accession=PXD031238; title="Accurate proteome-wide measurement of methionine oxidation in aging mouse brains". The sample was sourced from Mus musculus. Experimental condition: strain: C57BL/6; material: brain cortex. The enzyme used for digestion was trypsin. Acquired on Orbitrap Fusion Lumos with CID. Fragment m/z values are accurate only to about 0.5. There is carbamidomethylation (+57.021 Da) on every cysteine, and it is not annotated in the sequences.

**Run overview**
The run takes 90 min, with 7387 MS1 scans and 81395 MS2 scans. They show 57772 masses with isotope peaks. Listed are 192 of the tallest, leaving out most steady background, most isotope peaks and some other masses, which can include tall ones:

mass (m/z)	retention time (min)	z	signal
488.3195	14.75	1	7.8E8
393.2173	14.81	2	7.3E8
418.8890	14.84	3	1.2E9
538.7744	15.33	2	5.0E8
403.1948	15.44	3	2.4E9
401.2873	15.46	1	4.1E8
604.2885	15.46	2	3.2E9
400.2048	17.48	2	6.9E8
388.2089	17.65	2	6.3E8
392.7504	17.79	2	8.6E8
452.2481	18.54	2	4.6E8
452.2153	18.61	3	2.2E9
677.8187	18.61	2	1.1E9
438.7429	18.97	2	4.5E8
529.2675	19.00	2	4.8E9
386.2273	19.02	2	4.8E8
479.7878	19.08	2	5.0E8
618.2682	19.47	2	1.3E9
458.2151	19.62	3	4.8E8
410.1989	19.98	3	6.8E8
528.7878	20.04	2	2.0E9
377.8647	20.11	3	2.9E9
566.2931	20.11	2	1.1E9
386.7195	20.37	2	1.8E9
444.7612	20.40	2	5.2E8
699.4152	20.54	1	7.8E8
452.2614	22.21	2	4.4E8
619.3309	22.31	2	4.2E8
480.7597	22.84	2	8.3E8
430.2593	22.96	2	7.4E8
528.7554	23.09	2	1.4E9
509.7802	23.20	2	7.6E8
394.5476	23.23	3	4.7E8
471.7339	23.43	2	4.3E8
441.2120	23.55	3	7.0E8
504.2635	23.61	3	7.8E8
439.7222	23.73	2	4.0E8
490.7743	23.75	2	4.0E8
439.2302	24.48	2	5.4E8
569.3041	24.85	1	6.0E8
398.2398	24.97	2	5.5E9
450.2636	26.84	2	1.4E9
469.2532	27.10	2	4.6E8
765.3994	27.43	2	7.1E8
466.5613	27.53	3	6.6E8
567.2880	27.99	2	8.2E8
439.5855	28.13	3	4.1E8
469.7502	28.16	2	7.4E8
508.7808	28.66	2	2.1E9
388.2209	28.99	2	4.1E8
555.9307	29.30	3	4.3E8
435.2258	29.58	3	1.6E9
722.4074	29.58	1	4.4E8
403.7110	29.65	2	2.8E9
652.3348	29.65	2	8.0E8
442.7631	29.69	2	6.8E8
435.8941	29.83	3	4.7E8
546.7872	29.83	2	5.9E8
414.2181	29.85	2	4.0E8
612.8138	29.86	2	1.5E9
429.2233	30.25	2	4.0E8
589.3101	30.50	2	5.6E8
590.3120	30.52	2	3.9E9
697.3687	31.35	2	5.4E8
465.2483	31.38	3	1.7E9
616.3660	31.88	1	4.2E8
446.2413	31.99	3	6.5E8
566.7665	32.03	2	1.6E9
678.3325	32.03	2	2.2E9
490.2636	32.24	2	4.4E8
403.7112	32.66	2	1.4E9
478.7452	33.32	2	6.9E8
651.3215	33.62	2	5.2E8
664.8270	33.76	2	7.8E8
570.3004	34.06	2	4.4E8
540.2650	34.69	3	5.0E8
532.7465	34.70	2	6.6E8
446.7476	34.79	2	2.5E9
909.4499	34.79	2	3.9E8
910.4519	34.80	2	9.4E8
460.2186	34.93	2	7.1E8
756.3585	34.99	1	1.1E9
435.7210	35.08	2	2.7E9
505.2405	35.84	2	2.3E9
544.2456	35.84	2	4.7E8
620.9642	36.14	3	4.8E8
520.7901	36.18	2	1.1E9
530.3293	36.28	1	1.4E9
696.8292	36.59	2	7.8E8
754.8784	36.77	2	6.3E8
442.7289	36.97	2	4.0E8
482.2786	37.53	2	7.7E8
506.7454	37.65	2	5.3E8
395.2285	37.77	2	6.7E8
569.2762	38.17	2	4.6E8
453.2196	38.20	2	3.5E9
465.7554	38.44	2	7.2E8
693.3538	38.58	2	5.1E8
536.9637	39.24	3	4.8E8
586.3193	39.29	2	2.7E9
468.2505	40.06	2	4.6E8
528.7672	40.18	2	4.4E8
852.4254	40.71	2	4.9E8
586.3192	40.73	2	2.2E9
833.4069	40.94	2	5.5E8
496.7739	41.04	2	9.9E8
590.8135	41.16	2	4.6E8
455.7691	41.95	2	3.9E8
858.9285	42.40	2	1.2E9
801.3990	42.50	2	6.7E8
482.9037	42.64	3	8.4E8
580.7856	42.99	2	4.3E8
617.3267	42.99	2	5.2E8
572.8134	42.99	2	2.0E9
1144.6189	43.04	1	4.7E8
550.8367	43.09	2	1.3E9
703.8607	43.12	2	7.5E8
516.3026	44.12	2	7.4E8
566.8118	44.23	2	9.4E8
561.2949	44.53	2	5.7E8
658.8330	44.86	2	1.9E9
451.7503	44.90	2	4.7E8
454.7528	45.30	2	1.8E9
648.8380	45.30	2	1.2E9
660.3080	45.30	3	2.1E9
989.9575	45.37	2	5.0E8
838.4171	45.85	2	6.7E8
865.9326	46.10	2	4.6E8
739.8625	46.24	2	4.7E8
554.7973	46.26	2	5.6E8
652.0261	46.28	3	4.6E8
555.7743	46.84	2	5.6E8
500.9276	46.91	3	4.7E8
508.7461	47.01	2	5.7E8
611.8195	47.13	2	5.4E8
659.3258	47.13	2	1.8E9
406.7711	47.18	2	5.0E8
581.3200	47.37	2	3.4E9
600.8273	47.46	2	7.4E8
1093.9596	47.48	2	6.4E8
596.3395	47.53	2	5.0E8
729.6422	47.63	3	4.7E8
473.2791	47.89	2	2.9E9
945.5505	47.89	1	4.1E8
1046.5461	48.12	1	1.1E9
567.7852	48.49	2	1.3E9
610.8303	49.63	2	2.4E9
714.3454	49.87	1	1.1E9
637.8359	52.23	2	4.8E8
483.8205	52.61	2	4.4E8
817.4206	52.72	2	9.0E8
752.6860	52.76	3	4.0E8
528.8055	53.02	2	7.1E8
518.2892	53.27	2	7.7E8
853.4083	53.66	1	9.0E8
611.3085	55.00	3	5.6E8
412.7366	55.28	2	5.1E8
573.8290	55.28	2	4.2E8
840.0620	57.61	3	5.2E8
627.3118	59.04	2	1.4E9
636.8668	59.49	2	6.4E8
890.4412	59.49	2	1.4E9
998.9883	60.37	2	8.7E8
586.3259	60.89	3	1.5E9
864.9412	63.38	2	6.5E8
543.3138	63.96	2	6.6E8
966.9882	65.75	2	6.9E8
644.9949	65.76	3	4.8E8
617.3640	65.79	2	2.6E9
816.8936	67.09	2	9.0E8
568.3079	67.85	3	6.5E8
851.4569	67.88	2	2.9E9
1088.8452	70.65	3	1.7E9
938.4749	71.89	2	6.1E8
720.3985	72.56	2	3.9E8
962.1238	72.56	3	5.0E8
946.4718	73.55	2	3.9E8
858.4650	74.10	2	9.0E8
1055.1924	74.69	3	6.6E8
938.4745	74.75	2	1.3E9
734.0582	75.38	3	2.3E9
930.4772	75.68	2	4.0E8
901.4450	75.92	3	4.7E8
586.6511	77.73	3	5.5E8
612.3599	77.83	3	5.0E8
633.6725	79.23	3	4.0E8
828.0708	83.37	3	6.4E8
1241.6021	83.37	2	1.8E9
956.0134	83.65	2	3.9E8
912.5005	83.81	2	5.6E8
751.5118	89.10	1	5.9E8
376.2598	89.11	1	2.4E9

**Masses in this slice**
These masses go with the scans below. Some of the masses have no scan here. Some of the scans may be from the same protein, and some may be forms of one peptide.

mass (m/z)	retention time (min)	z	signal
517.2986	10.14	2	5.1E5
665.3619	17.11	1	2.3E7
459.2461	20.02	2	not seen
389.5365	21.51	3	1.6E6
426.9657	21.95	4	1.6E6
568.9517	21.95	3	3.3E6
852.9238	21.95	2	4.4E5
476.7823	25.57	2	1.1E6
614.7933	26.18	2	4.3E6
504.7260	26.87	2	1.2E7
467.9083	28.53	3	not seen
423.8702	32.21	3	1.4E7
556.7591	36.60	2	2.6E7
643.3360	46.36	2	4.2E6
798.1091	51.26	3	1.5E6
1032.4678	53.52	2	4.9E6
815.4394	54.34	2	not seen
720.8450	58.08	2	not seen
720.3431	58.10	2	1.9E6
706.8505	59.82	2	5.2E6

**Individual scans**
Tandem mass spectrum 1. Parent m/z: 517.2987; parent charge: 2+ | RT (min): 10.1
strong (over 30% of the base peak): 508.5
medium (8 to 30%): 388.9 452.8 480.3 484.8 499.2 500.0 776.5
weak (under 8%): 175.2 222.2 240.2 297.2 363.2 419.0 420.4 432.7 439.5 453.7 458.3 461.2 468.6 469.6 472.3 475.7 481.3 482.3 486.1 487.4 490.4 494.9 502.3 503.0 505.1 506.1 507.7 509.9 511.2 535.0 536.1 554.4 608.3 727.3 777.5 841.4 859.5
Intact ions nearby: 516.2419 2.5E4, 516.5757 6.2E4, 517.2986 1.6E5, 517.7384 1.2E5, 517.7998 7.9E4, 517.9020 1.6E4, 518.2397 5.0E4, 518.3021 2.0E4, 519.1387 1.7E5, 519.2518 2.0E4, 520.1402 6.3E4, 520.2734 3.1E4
Plausible peptides:
  EKPAKPAHR [very strong]
Protein: Ankyrin-3 (Ank3, G5E8K5)
Ions assigned:
480.3  y(4)
776.5  y(7)
388.9  y(7)²⁺
452.8  y(8)²⁺
240.2  b(2)-H2O
508.5  precursor-H2O²⁺
777.5  y(7) iso1

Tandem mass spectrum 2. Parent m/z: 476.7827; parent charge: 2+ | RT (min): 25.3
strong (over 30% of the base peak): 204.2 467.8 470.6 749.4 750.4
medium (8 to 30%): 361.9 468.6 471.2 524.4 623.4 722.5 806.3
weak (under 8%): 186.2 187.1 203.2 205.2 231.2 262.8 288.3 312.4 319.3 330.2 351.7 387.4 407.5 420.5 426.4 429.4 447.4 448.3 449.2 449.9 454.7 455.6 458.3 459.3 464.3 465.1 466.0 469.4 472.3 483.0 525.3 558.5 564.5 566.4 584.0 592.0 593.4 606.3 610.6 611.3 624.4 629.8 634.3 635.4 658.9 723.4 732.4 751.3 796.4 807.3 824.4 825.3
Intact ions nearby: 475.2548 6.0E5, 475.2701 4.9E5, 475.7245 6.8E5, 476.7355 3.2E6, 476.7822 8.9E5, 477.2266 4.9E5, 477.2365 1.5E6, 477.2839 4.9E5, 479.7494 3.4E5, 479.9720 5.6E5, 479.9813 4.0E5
Plausible peptides:
  TEVVHVIR [strong]
Protein: a variant or close relative of Ankyrin-3 (Ank3, G5E8K5)
Ions assigned:
288.3  y(2)
387.4  y(3)
524.4  y(4)
623.4  y(5)
722.5  y(6)
361.9  y(6)²⁺
231.2  b(2)
330.2  b(3)
566.4  b(5)
203.2  a(2)
467.8  precursor-H2O²⁺
525.3  y(4) iso1
624.4  y(5) iso1
723.4  y(6) iso1

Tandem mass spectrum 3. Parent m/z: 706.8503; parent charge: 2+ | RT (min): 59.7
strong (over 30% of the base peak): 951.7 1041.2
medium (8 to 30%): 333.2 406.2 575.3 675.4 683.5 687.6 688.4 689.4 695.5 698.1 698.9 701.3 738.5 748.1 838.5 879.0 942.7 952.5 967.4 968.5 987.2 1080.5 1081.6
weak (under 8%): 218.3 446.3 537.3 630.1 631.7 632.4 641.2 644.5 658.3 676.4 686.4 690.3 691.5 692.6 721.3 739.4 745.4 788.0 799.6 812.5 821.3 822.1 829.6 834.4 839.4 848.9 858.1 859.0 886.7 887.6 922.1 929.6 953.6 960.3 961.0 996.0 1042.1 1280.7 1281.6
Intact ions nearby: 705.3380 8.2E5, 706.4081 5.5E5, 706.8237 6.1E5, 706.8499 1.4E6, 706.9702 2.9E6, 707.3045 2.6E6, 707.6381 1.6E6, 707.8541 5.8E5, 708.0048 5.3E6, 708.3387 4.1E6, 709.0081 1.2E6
Plausible peptides:
  LYPATEYEISLN [very strong]
Protein: Tenascin-R (Tnr, Q8BYI9)
Ions assigned:
333.2  y(3)
446.3  y(4)
575.3  y(5)
738.5  y(6)
968.5  y(8)
675.4  b(6)
838.5  b(7)
967.4  b(8)
1080.5  b(9)
1280.7  b(11)
721.3  y(6)-NH3
698.1  precursor-H2O²⁺
676.4  b(6) iso1
739.4  y(6) iso1
839.4  b(7) iso1
1081.6  b(9) iso1

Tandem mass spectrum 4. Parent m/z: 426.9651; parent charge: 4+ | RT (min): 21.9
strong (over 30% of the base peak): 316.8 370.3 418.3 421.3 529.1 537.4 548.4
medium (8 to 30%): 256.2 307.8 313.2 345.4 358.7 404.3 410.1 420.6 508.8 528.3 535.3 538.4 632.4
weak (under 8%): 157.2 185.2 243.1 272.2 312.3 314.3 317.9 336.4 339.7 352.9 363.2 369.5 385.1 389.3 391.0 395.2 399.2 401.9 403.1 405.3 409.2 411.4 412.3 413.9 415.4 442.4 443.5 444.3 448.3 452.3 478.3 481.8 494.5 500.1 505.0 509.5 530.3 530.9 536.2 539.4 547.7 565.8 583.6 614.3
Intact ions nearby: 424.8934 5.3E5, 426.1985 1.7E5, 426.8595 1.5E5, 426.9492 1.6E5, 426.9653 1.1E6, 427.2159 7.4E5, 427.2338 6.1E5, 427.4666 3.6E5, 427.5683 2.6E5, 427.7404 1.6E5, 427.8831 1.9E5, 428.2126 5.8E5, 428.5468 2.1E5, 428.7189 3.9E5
Plausible peptides:
  QHRPTPADLGPGDTSR [very strong]
Protein: Centrosomal protein of 170 kDa protein B (Cep170b, Q80U49)
Ions assigned:
363.2  y(3)
478.3  y(4)
535.3  y(5)
632.4  y(6)
316.8  y(6)²⁺
508.8  b(9)²⁺
537.4  b(10)²⁺
358.7  b(10)³⁺
410.1  b(12)³⁺
528.3  b(10)-H2O²⁺
345.4  y(7)²⁺ or y(3)-H2O
536.2  y(5) iso1

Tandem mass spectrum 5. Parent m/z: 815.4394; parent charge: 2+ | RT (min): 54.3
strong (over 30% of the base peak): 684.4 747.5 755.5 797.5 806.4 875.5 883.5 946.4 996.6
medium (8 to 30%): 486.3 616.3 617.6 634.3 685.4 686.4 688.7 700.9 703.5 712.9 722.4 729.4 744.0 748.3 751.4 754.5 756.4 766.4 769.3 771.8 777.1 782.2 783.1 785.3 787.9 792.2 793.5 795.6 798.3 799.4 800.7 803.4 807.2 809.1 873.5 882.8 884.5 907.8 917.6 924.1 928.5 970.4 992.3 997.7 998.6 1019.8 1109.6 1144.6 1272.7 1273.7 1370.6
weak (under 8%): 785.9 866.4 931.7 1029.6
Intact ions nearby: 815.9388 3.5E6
Plausible peptides:
  EEVYIIQAPTPEIK [very strong]
Protein: Guanine nucleotide exchange factor DBS (Mcf2l, Q64096)
Ions assigned:
486.3  y(4)
684.4  y(6)
755.5  y(7)
883.5  y(8)
996.6  y(9)
1109.6  y(10)
1272.7  y(11)
634.3  b(5)
747.5  b(6)
875.5  b(7)
946.4  b(8)
1144.6  b(10)
1370.6  b(12)
866.4  y(8)-NH3
616.3  b(5)-H2O
729.4  b(6)-H2O
928.5  b(8)-H2O
806.4  precursor-H2O²⁺
685.4  y(6) iso1
748.3  b(6) iso1
756.4  y(7) iso1
884.5  y(8) iso1
997.7  y(9) iso1
1273.7  y(11) iso1

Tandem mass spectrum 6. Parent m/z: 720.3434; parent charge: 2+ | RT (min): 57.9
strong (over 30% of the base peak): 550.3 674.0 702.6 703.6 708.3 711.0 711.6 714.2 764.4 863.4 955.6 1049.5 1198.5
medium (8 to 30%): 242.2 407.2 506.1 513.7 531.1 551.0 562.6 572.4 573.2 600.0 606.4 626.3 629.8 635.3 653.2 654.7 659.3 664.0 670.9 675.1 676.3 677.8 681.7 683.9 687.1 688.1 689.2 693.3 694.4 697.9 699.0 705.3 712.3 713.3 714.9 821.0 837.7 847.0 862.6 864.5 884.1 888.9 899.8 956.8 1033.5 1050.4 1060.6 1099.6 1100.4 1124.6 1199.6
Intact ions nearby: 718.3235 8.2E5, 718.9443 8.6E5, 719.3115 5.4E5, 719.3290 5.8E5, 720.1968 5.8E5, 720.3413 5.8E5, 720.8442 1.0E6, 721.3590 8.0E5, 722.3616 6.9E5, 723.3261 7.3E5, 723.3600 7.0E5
Plausible peptides:
  LQM(ox)WVEEVMEK selected as M+2 [strong]
Protein: Prenylcysteine oxidase 1-like (Pcyox1l, Q8C7K6)
Ions assigned:
407.2  y(3)
506.1  y(4)
635.3  y(5)
764.4  y(6)
863.4  y(7)
1049.5  y(8)
242.2  b(2)
864.5  y(7) iso1
1050.4  y(8) iso1

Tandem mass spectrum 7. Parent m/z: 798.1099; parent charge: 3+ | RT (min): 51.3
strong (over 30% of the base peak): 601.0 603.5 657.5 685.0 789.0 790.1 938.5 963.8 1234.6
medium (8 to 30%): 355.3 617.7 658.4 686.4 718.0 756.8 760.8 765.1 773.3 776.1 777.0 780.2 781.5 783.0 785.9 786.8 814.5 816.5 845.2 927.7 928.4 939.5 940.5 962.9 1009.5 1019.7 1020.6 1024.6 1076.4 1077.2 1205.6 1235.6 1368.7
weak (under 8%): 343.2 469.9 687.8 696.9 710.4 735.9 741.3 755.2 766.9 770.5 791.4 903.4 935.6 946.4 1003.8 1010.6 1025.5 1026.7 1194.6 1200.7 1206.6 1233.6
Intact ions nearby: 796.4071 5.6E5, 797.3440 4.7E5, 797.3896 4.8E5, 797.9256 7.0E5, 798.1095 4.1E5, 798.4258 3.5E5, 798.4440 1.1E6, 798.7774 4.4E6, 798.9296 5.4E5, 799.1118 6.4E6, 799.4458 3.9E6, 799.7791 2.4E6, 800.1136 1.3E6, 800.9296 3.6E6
Plausible peptides:
  IQLIAM(ox)QPIPAPPAQHPVLADR [strong]
Protein: UPF0606 protein KIAA1549 (Kiaa1549, Q68FD9)
Ions assigned:
935.6  y(8)
1200.7  y(11)
601.0  y(11)²⁺
1368.7  y(13)
685.0  y(13)²⁺
790.1  y(15)²⁺
927.7  y(17)²⁺
962.9  y(18)²⁺
1019.7  y(19)²⁺
1076.4  y(20)²⁺
718.0  y(20)³⁺
355.3  b(3)
686.4  b(6)
814.5  b(7)
1024.6  b(9)
343.2  y(3)-H2O
845.2  y(16)-H2O²⁺
1025.5  b(9) iso1

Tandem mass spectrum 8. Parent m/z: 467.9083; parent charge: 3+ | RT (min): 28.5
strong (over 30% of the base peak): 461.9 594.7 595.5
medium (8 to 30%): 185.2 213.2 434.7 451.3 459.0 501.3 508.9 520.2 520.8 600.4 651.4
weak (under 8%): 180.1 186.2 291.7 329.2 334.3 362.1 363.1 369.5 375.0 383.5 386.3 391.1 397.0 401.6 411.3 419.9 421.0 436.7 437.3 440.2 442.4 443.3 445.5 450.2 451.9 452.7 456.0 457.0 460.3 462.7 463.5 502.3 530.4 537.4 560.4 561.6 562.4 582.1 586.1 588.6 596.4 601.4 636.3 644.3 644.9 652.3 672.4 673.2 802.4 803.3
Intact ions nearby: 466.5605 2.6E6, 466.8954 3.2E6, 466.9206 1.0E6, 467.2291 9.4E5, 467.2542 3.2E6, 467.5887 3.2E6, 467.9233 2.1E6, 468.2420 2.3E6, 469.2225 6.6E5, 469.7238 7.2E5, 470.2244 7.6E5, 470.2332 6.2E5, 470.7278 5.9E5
Plausible peptides:
  KSFVGPGEVDGPGR [very strong]
Protein: Centrosomal protein of 170 kDa protein B (Cep170b, Q80U49)
Ions assigned:
329.2  y(3)
386.3  y(4)
501.3  y(5)
600.4  y(6)
520.2  y(11)²⁺
802.4  b(8)
451.3  b(9)²⁺
508.9  b(10)²⁺
537.4  b(11)²⁺
601.4  y(6) iso1
803.3  b(8) iso1

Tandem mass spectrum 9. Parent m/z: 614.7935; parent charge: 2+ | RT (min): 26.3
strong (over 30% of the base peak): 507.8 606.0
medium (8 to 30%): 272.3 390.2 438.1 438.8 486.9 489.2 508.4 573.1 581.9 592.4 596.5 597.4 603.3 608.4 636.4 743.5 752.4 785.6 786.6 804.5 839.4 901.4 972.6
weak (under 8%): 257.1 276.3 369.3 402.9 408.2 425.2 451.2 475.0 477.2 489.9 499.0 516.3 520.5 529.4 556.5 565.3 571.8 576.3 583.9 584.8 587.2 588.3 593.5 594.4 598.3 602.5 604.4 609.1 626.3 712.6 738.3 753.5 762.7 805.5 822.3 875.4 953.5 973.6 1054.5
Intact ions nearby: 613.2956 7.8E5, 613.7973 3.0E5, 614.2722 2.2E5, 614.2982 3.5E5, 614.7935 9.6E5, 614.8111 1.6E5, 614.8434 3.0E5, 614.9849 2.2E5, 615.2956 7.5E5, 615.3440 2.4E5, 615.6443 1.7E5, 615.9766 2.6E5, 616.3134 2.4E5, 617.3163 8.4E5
Plausible peptides:
  FQNTNHPNTR [very strong]
Protein: Coagulation factor VIII (F8, Q06194)
Ions assigned:
738.3  y(6)
1054.5  b(9)
587.2  b(5)-H2O
390.2  y(3) or b(3)
839.4  y(7) or b(7)
606.0  precursor-H2O²⁺

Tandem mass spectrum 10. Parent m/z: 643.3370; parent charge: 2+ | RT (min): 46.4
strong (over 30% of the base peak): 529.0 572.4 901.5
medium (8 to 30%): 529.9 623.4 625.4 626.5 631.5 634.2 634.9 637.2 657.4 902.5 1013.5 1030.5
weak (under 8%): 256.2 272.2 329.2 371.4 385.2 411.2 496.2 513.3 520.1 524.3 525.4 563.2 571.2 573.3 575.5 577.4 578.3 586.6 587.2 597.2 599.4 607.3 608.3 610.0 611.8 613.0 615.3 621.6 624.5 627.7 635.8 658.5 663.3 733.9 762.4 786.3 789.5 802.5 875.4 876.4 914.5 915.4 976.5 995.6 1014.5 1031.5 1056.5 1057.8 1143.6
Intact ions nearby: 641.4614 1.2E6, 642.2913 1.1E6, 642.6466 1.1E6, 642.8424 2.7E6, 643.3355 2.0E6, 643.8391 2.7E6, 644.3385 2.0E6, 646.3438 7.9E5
Plausible peptides:
  AAIEN(deam)YVLTYK [very strong]
Protein: Tenascin-R (Tnr, Q8BYI9)
Ions assigned:
411.2  y(3)
524.3  y(4)
623.4  y(5)
901.5  y(7)
1030.5  y(8)
1143.6  y(9)
572.4  y(9)²⁺
256.2  b(3)
385.2  b(4)
663.3  b(6)
762.4  b(7)
875.4  b(8)
976.5  b(9)
1013.5  y(8)-NH3
634.2  precursor-H2O²⁺
624.5  y(5) iso1
876.4  b(8) iso1
902.5  y(7) iso1
1014.5  y(8)-NH3 iso1
1031.5  y(8) iso1

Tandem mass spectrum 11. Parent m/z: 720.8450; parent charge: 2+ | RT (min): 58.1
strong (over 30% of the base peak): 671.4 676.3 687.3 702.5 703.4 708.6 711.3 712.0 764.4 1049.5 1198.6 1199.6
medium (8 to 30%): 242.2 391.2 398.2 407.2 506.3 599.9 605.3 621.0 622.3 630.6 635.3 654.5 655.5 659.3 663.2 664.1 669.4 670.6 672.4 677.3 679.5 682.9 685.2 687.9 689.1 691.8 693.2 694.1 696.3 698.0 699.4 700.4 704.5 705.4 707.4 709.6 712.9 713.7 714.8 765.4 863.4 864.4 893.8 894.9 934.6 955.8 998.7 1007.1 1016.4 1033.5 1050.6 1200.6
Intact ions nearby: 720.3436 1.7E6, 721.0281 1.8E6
Plausible peptides:
  LQM(ox)WVEEVMEK selected as M+3 [strong]
Protein: Prenylcysteine oxidase 1-like (Pcyox1l, Q8C7K6)
Ions assigned:
407.2  y(3)
506.3  y(4)
635.3  y(5)
764.4  y(6)
863.4  y(7)
1049.5  y(8)
242.2  b(2)
711.3  precursor-NH3²⁺
765.4  y(6) iso1
864.4  y(7) iso1
1050.6  y(8) iso1

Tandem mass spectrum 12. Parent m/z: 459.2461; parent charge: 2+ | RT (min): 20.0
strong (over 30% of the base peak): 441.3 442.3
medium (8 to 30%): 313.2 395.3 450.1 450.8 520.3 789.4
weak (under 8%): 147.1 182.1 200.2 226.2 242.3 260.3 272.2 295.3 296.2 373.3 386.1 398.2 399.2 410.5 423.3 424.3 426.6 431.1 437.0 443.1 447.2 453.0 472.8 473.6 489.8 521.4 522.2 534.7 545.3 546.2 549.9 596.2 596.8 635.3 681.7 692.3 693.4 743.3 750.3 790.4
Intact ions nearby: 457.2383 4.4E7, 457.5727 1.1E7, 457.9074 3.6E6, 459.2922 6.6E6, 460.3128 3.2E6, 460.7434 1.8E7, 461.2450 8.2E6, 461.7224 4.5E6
Plausible peptides:
  KPGDFPTR [very strong]
Protein: Immunoglobulin-like domain-containing receptor 2 (Ildr2, B5TVM2)
Ions assigned:
520.3  y(4)
692.3  y(6)
789.4  y(7)
395.3  y(7)²⁺
398.2  b(4)
450.1  precursor-H2O²⁺
399.2  b(4) iso1
693.4  y(6) iso1
790.4  y(7) iso1

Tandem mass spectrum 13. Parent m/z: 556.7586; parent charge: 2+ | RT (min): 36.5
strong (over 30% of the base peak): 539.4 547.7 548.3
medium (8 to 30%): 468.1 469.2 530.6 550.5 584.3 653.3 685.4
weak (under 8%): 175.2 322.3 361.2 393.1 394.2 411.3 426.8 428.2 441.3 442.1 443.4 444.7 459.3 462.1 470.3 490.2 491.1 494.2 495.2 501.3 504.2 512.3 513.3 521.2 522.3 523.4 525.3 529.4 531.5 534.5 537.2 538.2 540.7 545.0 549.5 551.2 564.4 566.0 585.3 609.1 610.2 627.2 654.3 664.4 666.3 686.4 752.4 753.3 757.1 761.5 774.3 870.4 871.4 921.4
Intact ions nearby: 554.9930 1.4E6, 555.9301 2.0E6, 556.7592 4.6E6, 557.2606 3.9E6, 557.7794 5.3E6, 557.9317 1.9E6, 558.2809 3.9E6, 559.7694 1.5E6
Plausible peptides:
  QNGQTDFFR [very strong]
Protein: Tenascin-R (Tnr, Q8BYI9)
Ions assigned:
175.2  y(1)
322.3  y(2)
469.2  y(3)
584.3  y(4)
685.4  y(5)
870.4  y(7)
428.2  b(4)
529.4  b(5)
512.3  b(5)-NH3
627.2  b(6)-NH3
774.3  b(7)-NH3
921.4  b(8)-NH3
501.3  a(5)
547.7  precursor-H2O²⁺
470.3  y(3) iso1
585.3  y(4) iso1
686.4  y(5) iso1
871.4  y(7) iso1

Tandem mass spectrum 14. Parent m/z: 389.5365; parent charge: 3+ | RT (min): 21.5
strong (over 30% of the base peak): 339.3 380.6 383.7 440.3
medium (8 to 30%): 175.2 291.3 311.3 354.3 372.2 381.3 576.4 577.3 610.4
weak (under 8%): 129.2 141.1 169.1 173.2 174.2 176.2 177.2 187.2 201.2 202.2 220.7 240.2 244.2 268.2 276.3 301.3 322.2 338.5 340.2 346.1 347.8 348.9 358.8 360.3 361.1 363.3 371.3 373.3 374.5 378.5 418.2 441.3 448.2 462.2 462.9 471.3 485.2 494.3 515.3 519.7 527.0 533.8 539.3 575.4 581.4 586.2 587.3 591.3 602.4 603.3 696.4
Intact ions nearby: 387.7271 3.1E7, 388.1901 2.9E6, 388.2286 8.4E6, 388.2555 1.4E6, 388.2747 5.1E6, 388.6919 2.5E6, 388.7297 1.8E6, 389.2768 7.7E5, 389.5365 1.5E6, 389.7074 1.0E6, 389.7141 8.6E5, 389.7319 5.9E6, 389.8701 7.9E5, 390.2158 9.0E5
Plausible peptides:
  HYAVDSIHPK [very strong]
Protein: Guanine nucleotide exchange factor DBS (Mcf2l, Q64096)
Ions assigned:
244.2  y(2)
381.3  y(3)
494.3  y(4)
581.4  y(5)
291.3  y(5)²⁺
696.4  y(6)
515.3  y(9)²⁺
372.2  b(3)
471.3  b(4)
586.2  b(5)
129.2  y(1)-H2O
354.3  b(3)-H2O
383.7  precursor-H2O³⁺
373.3  b(3) iso1
587.3  b(5) iso1

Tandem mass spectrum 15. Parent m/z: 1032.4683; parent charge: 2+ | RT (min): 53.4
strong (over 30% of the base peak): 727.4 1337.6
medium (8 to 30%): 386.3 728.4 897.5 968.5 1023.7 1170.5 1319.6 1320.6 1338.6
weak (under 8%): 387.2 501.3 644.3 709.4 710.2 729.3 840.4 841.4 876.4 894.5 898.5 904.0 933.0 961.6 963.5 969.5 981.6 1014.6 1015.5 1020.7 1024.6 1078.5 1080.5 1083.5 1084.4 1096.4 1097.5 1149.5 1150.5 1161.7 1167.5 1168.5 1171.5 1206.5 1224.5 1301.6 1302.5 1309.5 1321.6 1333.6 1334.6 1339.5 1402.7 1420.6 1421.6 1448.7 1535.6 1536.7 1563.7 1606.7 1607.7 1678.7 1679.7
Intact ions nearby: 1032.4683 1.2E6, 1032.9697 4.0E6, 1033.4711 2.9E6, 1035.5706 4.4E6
Plausible peptides:
  WASLADSYSDAGLPEDGPGR [very strong]
Protein: Centrosomal protein of 170 kDa protein B (Cep170b, Q80U49)
Ions assigned:
386.3  y(4)
727.4  y(7)
840.4  y(8)
897.5  y(9)
968.5  y(10)
1083.5  y(11)
1170.5  y(12)
1333.6  y(13)
1420.6  y(14)
1535.6  y(15)
1606.7  y(16)
904.0  y(18)²⁺
644.3  b(6)
894.5  b(8)
981.6  b(9)
1096.4  b(10)
1167.5  b(11)
1224.5  b(12)
1337.6  b(13)
1563.7  b(15)
1678.7  b(16)
709.4  y(7)-H2O
1402.7  y(14)-H2O
876.4  b(8)-H2O
963.5  b(9)-H2O
1078.5  b(10)-H2O
1149.5  b(11)-H2O
1206.5  b(12)-H2O
1319.6  b(13)-H2O
1023.7  precursor-H2O²⁺
387.2  y(4) iso1
728.4  y(7) iso1
841.4  y(8) iso1
898.5  y(9) iso1
969.5  y(10) iso1
1084.4  y(11) iso1
1097.5  b(10) iso1
1168.5  b(11) iso1
1171.5  y(12) iso1
1320.6  b(13)-H2O iso1
1334.6  y(13) iso1
1338.6  b(13) iso1
1421.6  y(14) iso1
1536.7  y(15) iso1
1607.7  y(16) iso1
1679.7  b(16) iso1

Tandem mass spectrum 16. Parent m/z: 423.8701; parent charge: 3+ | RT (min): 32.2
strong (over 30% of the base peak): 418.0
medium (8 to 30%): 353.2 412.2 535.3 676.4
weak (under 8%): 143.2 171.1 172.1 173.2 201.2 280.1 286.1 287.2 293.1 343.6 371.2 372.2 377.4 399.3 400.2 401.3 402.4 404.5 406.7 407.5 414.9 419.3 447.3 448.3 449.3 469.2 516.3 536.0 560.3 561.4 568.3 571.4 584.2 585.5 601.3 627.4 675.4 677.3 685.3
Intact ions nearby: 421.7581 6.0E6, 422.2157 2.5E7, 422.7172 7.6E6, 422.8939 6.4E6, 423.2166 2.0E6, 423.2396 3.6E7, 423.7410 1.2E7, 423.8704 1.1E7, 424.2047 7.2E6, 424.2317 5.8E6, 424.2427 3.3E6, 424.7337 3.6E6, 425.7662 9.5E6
Plausible peptides:
  RQN(deam)GQTDFFR [weak]
  RQ(deam)NGQTDFFR [very weak]
Protein: Tenascin-R (Tnr, Q8BYI9), if the peptide is right
Ions assigned for the first candidate:
469.2  y(3)
143.2  b(2)²⁺
400.2  b(3)
401.3  b(7)²⁺
418.0  precursor-H2O³⁺

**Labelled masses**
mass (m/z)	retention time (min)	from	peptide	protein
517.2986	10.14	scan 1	EKPAKPAHR	Ank3
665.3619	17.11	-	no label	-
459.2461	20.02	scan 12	KPGDFPTR	Ildr2
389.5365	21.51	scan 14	HYAVDSIHPK	Mcf2l
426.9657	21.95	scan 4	QHRPTPADLGPGDTSR	Cep170b
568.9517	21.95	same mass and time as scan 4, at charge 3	QHRPTPADLGPGDTSR	Cep170b
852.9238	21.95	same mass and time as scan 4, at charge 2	QHRPTPADLGPGDTSR	Cep170b
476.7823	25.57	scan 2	TEVVHVIR	a variant or close relative of Ank3
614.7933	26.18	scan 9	FQNTNHPNTR	F8
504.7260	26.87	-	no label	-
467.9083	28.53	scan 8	KSFVGPGEVDGPGR	Cep170b
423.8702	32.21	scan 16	RQN(deam)GQTDFFR (only a guess)	Tnr, if the peptide is right
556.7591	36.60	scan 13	QNGQTDFFR	Tnr
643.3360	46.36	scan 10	AAIEN(deam)YVLTYK	Tnr
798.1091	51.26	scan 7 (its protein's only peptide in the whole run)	IQLIAM(ox)QPIPAPPAQHPVLADR	Kiaa1549 (rests on one peptide)
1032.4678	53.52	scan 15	WASLADSYSDAGLPEDGPGR	Cep170b
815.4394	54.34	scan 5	EEVYIIQAPTPEIK	Mcf2l
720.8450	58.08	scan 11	LQM(ox)WVEEVMEK selected as M+3	Pcyox1l
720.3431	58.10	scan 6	LQM(ox)WVEEVMEK selected as M+2	Pcyox1l
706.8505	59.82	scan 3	LYPATEYEISLN	Tnr

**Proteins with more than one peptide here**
- Scans 1 and 2: 2 peptides of Ankyrin-3 (Ank3, G5E8K5) or of its close relatives.
- Scans 3, 10 and 13: 3 peptides of Tenascin-R (Tnr, Q8BYI9). These scans cover residues 923-934, 1066-1076 and 1184-1192 of its 1358 residues. Scan 16 may belong here too.
- Scans 4, 8 and 15: 3 peptides of Centrosomal protein of 170 kDa protein B (Cep170b, Q80U49). These scans cover residues 663-682, 801-814 and 1004-1019 of its 1574 residues.
- Scans 5 and 14: 2 peptides of Guanine nucleotide exchange factor DBS (Mcf2l, Q64096). These scans cover residues 423-432 and 921-934 of its 1149 residues.